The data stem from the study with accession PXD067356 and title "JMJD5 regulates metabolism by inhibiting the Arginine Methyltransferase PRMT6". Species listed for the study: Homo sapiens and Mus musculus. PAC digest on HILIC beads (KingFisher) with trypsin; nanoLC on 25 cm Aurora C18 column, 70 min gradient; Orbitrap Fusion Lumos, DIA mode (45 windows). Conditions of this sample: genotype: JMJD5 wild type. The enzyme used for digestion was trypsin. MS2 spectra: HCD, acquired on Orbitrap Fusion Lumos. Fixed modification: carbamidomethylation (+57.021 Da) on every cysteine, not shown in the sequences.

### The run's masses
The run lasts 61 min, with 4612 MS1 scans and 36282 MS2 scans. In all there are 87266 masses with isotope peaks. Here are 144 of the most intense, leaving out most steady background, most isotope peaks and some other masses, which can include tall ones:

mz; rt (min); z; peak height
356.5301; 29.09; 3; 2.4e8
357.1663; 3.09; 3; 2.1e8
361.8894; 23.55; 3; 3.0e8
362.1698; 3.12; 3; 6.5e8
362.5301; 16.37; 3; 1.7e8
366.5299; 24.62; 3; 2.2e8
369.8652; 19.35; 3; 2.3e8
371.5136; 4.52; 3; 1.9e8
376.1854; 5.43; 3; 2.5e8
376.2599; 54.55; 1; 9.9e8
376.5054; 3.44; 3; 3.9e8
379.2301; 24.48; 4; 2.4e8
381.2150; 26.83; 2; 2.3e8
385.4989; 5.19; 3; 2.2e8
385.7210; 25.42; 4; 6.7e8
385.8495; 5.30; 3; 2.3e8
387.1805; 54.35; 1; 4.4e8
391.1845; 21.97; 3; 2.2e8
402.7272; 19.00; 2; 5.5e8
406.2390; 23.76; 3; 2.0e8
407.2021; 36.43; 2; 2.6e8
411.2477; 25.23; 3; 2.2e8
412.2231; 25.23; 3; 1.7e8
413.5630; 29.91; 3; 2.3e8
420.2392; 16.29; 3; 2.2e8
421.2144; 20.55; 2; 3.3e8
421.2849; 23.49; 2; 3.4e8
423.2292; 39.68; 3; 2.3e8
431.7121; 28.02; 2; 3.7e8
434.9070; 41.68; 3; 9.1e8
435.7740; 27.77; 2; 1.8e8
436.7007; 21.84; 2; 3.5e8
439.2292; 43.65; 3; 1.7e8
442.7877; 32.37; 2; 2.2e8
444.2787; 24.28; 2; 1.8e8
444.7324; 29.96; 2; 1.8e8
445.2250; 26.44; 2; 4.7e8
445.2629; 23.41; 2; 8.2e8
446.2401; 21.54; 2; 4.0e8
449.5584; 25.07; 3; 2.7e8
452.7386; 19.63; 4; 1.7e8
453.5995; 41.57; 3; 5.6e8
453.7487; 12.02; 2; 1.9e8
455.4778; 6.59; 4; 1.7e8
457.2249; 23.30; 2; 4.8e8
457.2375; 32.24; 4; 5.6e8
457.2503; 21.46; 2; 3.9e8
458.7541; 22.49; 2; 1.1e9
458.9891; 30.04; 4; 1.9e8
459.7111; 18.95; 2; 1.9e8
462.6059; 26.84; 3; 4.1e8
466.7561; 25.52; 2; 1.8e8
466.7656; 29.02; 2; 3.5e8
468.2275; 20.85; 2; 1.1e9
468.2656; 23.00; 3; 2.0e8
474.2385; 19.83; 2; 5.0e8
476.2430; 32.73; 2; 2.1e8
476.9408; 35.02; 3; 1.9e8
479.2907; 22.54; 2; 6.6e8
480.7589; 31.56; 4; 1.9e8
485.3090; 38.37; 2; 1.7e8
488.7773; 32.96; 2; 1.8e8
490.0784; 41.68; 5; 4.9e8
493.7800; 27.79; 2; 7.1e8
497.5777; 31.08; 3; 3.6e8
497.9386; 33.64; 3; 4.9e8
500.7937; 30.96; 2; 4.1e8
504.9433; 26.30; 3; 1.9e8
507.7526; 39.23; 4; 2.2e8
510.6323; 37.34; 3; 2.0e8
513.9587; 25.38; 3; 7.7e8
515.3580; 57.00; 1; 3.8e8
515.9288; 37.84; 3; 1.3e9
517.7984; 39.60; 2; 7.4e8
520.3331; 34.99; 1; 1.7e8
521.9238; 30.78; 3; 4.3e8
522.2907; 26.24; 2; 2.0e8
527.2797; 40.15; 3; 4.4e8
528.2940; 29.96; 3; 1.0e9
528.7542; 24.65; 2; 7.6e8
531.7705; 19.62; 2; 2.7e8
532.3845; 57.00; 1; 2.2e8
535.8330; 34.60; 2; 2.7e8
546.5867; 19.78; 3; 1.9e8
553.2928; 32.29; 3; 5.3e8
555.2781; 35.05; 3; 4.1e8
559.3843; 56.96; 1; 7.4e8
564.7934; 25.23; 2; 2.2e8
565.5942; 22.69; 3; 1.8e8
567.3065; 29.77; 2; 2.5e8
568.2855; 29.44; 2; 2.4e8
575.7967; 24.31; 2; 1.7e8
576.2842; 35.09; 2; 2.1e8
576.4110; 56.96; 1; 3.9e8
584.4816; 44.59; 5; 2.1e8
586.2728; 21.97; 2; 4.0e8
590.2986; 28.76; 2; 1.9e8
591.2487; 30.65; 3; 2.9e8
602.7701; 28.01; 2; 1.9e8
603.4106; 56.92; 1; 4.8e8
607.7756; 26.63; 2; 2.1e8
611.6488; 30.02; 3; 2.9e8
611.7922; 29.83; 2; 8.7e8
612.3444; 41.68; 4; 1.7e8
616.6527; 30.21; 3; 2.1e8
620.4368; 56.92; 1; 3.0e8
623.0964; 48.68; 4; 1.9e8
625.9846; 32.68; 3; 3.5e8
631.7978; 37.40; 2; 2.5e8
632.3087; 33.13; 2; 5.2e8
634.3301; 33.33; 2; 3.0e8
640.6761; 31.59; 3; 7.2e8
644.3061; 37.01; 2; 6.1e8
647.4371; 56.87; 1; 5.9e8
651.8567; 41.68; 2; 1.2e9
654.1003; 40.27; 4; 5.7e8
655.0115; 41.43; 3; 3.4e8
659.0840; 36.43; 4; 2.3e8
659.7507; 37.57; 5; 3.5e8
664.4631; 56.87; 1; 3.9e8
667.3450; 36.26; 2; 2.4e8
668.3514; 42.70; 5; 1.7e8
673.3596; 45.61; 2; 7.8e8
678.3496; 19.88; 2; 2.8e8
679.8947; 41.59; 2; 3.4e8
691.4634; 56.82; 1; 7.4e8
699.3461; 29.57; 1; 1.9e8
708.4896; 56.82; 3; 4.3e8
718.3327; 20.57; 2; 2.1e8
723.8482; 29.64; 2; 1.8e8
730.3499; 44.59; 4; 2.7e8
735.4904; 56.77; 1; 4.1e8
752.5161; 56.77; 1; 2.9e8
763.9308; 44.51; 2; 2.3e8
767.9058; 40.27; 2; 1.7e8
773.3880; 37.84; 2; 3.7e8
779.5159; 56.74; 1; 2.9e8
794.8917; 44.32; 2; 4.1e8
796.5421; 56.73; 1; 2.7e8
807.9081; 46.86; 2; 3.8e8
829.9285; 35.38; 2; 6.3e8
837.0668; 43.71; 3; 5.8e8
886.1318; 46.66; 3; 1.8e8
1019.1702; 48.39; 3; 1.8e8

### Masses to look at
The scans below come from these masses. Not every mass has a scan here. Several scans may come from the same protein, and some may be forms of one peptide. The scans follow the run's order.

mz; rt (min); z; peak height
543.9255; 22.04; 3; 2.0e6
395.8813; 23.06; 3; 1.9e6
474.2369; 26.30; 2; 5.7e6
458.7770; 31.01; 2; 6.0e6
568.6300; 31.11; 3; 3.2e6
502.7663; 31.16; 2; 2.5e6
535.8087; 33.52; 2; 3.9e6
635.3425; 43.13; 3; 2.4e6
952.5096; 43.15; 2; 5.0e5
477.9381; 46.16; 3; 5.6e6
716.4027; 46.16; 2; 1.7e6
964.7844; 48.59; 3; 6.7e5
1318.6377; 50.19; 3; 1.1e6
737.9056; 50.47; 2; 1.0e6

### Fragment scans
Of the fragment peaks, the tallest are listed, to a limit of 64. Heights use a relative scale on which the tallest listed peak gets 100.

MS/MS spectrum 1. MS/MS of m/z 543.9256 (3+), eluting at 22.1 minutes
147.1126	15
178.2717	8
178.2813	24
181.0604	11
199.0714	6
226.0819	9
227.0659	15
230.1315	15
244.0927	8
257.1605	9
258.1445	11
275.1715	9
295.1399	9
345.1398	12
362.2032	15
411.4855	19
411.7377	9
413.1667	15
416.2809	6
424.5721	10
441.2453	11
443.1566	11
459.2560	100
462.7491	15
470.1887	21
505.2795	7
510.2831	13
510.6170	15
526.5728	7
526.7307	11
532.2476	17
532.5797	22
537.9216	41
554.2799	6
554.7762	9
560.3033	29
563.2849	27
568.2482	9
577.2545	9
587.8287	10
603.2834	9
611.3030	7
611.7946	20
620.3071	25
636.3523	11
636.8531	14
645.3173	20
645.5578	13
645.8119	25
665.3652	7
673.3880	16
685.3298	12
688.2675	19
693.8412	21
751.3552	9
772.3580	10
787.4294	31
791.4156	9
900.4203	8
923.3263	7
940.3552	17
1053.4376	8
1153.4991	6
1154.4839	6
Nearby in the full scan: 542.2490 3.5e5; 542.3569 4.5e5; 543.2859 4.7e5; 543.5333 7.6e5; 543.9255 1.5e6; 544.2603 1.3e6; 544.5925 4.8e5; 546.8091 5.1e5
Possible peptides:
1. QDFNSNHNLTPSQK	almost certain, 99%
Fragment ions: y1 147.1126; y2 275.1715; y3 362.2032; y4 459.2560; y4 2+ 230.1315; y5 560.3033; y6 673.3880; y7 787.4294; y8 2+ 462.7491; y10 2+ 563.2849; y11 2+ 620.3071; y12 2+ 693.8412; y13 2+ 751.3552; b2 244.0927; y2-H2O 257.1605; y2-NH3 258.1445; y4-H2O 441.2453; y10-H2O 2+ 554.2799; y10-NH3 2+ 554.7762; y11-H2O 2+ 611.3030; y11-NH3 2+ 611.7946; y12-NH3 2+ 685.3298; b2-H2O 226.0819; b2-NH3 227.0659; b6-H2O 688.2675; b7-H2O 2+ 413.1667; b8-NH3 940.3552; b8-H2O 2+ 470.1887; b9-NH3 1053.4376; b9-H2O 2+ 526.7307; b10-H2O 1153.4991; b10-NH3 1154.4839; b10-H2O 2+ 577.2545; precursor-H2O 3+ 537.9216

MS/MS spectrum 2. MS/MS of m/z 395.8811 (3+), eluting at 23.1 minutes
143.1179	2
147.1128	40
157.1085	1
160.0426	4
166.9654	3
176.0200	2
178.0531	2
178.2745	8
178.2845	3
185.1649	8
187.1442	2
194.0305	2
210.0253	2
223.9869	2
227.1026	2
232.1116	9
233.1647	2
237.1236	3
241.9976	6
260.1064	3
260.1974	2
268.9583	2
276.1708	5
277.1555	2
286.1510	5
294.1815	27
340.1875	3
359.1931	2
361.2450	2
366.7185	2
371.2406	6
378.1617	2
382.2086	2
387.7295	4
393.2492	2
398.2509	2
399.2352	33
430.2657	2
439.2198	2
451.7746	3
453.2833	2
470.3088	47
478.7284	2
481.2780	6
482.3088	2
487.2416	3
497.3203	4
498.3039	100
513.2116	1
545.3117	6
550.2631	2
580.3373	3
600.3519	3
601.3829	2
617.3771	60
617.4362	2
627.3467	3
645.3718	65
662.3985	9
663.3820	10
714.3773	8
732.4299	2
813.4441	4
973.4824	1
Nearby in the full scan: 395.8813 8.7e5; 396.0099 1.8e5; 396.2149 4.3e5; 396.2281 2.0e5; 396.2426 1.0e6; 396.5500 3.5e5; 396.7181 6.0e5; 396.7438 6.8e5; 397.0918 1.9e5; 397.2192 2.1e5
Possible peptides:
1. IVCVSHETIK	highly likely, 90%
Fragment ions: y1 147.1128; y2 260.1974; y3 361.2450; y5 627.3467; y6 714.3773; y7 813.4441; y8 973.4824; y8 2+ 487.2416; y8-NH3 2+ 478.7284; a2 185.1649

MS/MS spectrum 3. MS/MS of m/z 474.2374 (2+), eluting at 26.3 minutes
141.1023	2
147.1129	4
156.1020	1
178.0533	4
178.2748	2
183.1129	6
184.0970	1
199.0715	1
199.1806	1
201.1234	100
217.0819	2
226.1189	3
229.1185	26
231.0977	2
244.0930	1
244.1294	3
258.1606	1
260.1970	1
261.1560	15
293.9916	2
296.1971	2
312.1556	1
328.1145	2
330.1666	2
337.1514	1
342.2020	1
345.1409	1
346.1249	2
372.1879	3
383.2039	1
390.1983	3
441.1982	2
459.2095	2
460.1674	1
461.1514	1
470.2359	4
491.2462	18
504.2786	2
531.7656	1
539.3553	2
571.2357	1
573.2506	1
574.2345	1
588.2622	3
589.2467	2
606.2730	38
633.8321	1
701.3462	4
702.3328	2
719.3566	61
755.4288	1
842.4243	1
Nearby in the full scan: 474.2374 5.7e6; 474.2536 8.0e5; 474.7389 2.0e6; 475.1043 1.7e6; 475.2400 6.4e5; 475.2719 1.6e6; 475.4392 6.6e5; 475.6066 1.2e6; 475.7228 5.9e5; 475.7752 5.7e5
Possible peptides:
1. DLLDTENK	almost certain, 99%
Fragment ions: y1 147.1129; y2 261.1560; y3 390.1983; y4 491.2462; y5 606.2730; y6 719.3566; b2 229.1185; b3 342.2020; y2-NH3 244.1294; y3-H2O 372.1879; y5-H2O 588.2622; y5-NH3 589.2467; y6-H2O 701.3462; y6-NH3 702.3328; a2 201.1234; int(DT-H2O) 199.0715; int(DT) 217.0819; int(TE) 231.0977; int(EN) 244.0930; int(LDT-H2O) 312.1556; int(DTE-H2O) 328.1145; int(LDT) 330.1666; int(TEN) 345.1409; int(DTE) 346.1249; int(LDTE) 459.2095; int(DTEN) 460.1674

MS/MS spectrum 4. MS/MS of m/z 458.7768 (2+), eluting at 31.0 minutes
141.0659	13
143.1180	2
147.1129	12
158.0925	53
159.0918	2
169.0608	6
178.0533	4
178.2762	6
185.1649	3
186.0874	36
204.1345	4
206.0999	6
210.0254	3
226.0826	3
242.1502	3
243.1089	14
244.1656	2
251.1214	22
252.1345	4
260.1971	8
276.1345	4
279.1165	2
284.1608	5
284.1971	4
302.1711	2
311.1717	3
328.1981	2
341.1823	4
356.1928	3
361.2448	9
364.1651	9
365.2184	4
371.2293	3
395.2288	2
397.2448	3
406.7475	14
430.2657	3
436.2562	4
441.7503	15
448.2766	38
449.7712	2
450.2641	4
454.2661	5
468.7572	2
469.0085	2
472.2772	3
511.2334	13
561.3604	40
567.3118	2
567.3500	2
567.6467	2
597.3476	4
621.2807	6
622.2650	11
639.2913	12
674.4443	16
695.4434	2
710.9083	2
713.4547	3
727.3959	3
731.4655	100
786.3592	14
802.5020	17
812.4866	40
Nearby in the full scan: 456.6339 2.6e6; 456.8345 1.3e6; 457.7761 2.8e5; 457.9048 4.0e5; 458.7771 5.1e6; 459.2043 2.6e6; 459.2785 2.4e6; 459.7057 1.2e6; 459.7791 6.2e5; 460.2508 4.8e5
Possible peptides:
1. NAGLISTLK	almost certain, 99%
Fragment ions: y1 147.1129; y2 260.1971; y3 361.2448; y4 448.2766; y5 561.3604; y6 674.4443; y7 731.4655; y8 802.5020; b2 186.0874; b3 243.1089; b4 356.1928; y4-H2O 430.2657; y7-H2O 713.4547; b2-NH3 169.0608; b3-NH3 226.0826; a2 158.0925; a4 328.1981; precursor-H2O 2+ 449.7712; precursor-NH3 2+ 450.2641; int(AGL) 242.1502; int(IST-H2O) 284.1608; int(GLI) 284.1971; int(IST) 302.1711; int(GLIS) 371.2293

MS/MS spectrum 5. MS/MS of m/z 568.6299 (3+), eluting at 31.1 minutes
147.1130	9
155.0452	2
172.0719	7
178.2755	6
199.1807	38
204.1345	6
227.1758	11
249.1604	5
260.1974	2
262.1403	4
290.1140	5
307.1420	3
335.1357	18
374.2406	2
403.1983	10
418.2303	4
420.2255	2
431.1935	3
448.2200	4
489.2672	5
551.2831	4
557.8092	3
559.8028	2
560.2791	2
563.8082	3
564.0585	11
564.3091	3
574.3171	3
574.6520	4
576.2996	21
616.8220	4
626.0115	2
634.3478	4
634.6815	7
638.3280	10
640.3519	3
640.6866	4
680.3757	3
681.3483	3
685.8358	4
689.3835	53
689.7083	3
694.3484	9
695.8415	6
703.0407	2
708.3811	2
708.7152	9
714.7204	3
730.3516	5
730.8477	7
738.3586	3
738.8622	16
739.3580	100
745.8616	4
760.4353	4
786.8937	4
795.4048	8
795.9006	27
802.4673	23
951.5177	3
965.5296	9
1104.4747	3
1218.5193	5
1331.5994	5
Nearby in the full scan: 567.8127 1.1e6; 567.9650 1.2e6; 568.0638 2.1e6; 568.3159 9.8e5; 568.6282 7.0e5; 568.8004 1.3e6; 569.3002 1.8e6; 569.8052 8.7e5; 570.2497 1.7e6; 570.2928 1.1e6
Possible peptides:
1. LLSDNLCRQTENLK	almost certain, 99%
Fragment ions: y1 147.1130; y2 260.1974; y3 374.2406; y10 2+ 638.3280; y11 2+ 695.8415; y12 2+ 739.3580; y13 2+ 795.9006; b2 227.1758; y12-H2O 2+ 730.3516; y12-NH3 2+ 730.8477; y13-H2O 2+ 786.8937; a2 199.1807
Probably co-isolated: GNYILSAGVDK [z=2] - b2 172.0719; y2 262.1403; b3 335.1357; y4 418.2303; b4 448.2200; y5 489.2672; y6 576.2996; y7 689.3835; y8 802.4673; y9 965.5296

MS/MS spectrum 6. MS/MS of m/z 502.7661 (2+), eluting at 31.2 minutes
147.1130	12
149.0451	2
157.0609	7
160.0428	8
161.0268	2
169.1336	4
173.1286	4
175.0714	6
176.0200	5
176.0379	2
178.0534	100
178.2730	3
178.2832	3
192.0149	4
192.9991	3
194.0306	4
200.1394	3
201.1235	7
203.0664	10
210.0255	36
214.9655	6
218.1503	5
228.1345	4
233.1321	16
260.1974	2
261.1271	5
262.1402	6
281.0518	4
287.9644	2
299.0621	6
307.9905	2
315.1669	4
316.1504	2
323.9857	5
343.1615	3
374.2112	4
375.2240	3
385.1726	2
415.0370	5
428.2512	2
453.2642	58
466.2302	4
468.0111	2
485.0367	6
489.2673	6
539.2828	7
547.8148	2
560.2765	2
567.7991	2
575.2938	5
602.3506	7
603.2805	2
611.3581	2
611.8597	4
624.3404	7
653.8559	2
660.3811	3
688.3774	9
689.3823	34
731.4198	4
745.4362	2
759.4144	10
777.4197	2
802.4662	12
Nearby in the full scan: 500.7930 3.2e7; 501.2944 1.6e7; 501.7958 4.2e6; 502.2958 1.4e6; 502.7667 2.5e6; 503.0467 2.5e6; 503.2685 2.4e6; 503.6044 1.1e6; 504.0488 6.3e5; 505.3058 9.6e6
Possible peptides:
1. SDISLNIDK	almost certain, 99%
Fragment ions: y1 147.1130; y2 262.1402; y3 375.2240; y4 489.2673; y5 602.3506; y6 689.3823; y7 802.4662; b2 203.0664; b3 316.1504; b4-H2O 385.1726; a2 175.0714

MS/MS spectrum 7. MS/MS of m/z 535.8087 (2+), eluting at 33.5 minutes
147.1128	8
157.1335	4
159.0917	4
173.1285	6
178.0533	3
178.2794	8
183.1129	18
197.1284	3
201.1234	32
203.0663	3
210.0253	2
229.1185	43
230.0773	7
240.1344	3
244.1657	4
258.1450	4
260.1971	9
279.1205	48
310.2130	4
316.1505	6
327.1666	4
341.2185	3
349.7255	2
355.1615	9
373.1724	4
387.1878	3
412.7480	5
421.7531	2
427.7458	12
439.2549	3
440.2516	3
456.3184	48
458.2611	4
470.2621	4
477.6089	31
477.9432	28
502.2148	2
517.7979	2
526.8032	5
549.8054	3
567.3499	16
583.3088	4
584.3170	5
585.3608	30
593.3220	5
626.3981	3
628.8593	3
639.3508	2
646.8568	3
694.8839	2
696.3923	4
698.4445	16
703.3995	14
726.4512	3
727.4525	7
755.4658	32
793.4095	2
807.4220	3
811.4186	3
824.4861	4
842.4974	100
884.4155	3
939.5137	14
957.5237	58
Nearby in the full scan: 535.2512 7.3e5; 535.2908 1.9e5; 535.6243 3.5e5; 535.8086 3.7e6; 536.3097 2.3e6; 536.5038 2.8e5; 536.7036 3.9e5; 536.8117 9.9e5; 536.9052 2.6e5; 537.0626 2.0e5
Possible peptides:
1. LDSGIEPVLK	almost certain, 99%
Fragment ions: y1 147.1128; y2 260.1971; y4 456.3184; y5 585.3608; y6 698.4445; y6 2+ 349.7255; y7 755.4658; y8 842.4974; y8 2+ 421.7531; y9 957.5237; b2 229.1185; b3 316.1505; b4 373.1724; b8 811.4186; y5-H2O 567.3499; y8-H2O 824.4861; y8-H2O 2+ 412.7480; y9-H2O 939.5137; y9-H2O 2+ 470.2621; b4-H2O 355.1615; b8-H2O 793.4095; a2 201.1234; precursor-H2O 2+ 526.8032; int(PV) 197.1284; int(DS) 203.0663; int(SGI-H2O) 240.1344; int(SGI) 258.1450; int(PVL) 310.2130; int(SGIE) 387.1878; int(IEPV) 439.2549

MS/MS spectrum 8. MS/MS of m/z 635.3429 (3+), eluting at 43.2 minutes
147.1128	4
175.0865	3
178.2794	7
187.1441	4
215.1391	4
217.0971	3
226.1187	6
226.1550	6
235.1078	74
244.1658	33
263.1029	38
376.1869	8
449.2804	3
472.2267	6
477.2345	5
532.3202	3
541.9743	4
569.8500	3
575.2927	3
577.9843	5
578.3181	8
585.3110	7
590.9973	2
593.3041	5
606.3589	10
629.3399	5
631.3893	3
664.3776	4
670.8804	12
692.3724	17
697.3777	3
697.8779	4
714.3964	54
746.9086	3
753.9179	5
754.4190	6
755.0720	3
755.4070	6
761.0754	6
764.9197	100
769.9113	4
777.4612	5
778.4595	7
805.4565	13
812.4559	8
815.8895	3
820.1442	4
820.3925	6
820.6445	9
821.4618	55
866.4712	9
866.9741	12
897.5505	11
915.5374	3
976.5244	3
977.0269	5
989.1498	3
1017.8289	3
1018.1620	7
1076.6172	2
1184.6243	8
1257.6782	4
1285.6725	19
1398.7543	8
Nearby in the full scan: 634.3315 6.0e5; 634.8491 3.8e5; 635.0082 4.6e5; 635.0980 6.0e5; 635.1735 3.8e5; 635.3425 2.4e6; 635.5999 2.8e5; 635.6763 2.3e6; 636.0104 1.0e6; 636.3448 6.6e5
Possible peptides:
1. DFLTSENSLPRISSLPK	almost certain, 99%
Fragment ions: y1 147.1128; y2 244.1658; y8 897.5505; y8 2+ 449.2804; y11 2+ 606.3589; y12 2+ 670.8804; y13 2+ 714.3964; y14 2+ 764.9197; y15 2+ 821.4618; b2 263.1029; b3 376.1869; b4 477.2345; y2-H2O 226.1550; y15-H2O 2+ 812.4559; a2 235.1078; precursor-H2O 3+ 629.3399; int(LT-CO) 187.1441; int(LT) 215.1391

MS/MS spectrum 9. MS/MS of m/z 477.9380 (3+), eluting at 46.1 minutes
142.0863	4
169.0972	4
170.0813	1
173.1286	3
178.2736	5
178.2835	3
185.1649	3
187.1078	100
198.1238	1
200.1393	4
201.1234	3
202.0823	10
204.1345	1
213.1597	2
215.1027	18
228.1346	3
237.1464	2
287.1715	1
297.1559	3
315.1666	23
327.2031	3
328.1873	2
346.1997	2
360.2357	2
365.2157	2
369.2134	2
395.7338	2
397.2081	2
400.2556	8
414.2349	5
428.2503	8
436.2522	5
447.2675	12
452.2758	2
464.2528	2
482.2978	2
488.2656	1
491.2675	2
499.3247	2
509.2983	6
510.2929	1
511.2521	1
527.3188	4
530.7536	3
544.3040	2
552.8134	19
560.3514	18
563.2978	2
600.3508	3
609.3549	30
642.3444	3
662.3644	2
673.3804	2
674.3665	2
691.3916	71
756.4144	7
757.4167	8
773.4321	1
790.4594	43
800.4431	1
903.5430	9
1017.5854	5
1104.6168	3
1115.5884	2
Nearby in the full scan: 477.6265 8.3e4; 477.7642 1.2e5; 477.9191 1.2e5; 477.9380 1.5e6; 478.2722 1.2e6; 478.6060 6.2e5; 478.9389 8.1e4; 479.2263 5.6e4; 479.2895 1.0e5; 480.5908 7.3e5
Possible peptides:
1. DVLSNLVMISRGK	almost certain, 99%
Fragment ions: y2 204.1345; y3 360.2357; y4 447.2675; y5 560.3514; y6 691.3916; y6 2+ 346.1997; y7 790.4594; y7 2+ 395.7338; y8 903.5430; y8 2+ 452.2758; y9 1017.5854; y9 2+ 509.2983; y10 1104.6168; y10 2+ 552.8134; y11 2+ 609.3549; b2 215.1027; b3 328.1873; b6 642.3444; y6-H2O 673.3804; y6-NH3 674.3665; y7-NH3 773.4321; y10-NH3 2+ 544.3040; y11-H2O 2+ 600.3508; b4-H2O 397.2081; b5-H2O 511.2521; a2 187.1078; int(LS-CO) 173.1286; int(VL-CO) 185.1649; int(NL-CO) 200.1393; int(LS) 201.1234; int(SN) 202.0823; int(VL) 213.1597; int(NL) 228.1346; int(LSN-H2O) 297.1559; int(LSN) 315.1666; int(NLV) 327.2031; int(VLSN) 414.2349; int(LSNL) 428.2503; int(MISR) 488.2656

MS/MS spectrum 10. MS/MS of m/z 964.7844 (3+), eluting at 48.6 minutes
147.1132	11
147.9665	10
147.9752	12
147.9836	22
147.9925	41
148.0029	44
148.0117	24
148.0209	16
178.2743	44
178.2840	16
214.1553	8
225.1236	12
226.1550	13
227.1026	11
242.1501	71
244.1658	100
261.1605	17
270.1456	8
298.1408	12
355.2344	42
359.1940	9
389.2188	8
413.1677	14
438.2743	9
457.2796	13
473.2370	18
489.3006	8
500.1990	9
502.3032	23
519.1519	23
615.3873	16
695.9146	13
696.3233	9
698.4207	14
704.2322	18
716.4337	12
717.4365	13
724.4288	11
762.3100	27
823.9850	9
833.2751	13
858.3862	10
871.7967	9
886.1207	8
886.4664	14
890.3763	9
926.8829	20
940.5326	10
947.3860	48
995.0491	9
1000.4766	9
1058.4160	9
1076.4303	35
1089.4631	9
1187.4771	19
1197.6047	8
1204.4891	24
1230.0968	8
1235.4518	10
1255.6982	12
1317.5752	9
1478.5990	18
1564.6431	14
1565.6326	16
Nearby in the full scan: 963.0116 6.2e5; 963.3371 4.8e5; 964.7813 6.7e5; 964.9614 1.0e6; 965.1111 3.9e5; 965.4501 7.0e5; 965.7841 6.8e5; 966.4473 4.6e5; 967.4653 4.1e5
Possible peptides:
1. LQLFITPEADSLSCLQEGQCENDPK	almost certain, 99%
Fragment ions: y1 147.1132; y2 244.1658; y3 359.1940; y4 473.2370; y6 762.3100; y7 890.3763; y8 947.3860; y9 1076.4303; y10 1204.4891; y11 1317.5752; y13 1564.6431; b2 242.1501; b3 355.2344; b4 502.3032; b5 615.3873; b6 716.4337; y2-H2O 226.1550; y9-H2O 1058.4160; y10-NH3 1187.4771; b2-NH3 225.1236; b6-H2O 698.4207; b11-H2O 1197.6047; a2 214.1553; int(PE) 227.1026; int(LF) 261.1605; int(PEA) 298.1408; int(QLF) 389.2188; int(PEAD) 413.1677; int(PEADS) 500.1990; int(CEND) 519.1519

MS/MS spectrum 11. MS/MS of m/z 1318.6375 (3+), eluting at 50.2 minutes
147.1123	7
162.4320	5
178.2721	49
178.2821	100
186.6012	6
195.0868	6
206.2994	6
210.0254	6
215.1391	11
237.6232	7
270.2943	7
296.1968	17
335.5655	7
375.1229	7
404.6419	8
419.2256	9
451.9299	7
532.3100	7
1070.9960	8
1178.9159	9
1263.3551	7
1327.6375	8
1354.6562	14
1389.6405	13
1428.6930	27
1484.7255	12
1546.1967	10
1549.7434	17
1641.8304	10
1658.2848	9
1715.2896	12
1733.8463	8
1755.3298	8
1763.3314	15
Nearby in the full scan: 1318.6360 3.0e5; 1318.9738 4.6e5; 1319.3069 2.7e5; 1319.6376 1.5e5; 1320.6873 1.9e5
Possible peptides:
1. ITVNPDSEELFSDNENNFVFQVANERNNLALGNTK with an M+1 precursor	about even, 60%
2. anything else	about even, 40%
Fragment ions: y1 147.1123; y4 419.2256; y5 532.3100; y24 2+ 1354.6562; y26 2+ 1484.7255; y31 2+ 1763.3314; b2 215.1391; b3-H2O 296.1968

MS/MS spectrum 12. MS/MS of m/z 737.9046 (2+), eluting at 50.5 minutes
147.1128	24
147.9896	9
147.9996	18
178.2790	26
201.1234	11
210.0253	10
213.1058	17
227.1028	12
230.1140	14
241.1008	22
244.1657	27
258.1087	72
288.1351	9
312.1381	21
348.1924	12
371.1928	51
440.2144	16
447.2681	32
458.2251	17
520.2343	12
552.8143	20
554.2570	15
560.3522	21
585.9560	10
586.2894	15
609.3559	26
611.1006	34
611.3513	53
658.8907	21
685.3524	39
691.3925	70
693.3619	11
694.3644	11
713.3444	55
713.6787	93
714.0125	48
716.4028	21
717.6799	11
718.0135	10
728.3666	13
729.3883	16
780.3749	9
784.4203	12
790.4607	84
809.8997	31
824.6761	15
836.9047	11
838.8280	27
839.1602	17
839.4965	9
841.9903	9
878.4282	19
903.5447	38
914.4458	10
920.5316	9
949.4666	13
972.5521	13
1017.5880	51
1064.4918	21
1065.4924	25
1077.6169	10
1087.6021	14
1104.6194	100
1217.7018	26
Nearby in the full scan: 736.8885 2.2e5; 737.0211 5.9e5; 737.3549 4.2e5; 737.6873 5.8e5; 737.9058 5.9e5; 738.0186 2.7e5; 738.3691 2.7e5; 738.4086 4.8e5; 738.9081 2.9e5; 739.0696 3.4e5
Relative to scan 9, this peptide measures about 43.00 Da heavier. The peaks in common include scan 9's y5, y6, y7, y8, y9, y10, y10 2+ and y11 2+. Moved by the same mass: that scan's b2 to 258.1087, b3 to 371.1928, b6 to 685.3524.
Possible peptides:
1. (carb)-DVLSNLVMISRGK	highly likely, 85%
2. anything else	less likely, 15%
Fragment ions: y1 147.1128; y4 447.2681; y5 560.3522; y6 691.3925; y7 790.4607; y8 903.5447; y9 1017.5880; y10 1104.6194; y10 2+ 552.8143; y11 1217.7018; y11 2+ 609.3559; y12 2+ 658.8907; b2 258.1087; b3 371.1928; b4 458.2251; b6 685.3524; b7 784.4203; y10-NH3 1087.6021; b4-H2O 440.2144; b5-H2O 554.2570; a2 230.1140; precursor-NH3 2+ 729.3883; int(LS) 201.1234

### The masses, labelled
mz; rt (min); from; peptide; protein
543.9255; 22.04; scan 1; QDFNSNHNLTPSQK; BRCA2
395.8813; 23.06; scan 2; IVCVSHETIK; BRCA2
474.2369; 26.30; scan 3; DLLDTENK; BRCA2
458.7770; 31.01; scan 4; NAGLISTLK; BRCA2
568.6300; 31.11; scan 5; LLSDNLCRQTENLK; BRCA2
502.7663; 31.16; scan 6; SDISLNIDK; BRCA2
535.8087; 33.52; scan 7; LDSGIEPVLK; BRCA2
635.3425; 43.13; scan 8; DFLTSENSLPRISSLPK; BRCA2
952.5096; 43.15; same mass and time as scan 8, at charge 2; DFLTSENSLPRISSLPK; BRCA2
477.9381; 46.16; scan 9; DVLSNLVMISRGK; BRCA2
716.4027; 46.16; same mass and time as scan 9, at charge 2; DVLSNLVMISRGK; BRCA2
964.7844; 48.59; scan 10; LQLFITPEADSLSCLQEGQCENDPK; BRCA2
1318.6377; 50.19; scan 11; ITVNPDSEELFSDNENNFVFQVANERNNLALGNTK with an M+1 precursor (uncertain); BRCA2, if the peptide is right
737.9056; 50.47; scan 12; (carb)-DVLSNLVMISRGK; BRCA2

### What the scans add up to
- Scans 1, 2, 3, 4, 5, 6, 7, 8, 9, 10 and 12: 10 peptides of Breast cancer type 2 susceptibility protein (BRCA2, P51587). These scans cover residues 427-434, 438-454, 576-584, 698-722, 777-789, 973-981, 1095-1108, 1615-1628, 1768-1777 and 1851-1860 of its 3418 residues. Scan 11 may belong here too.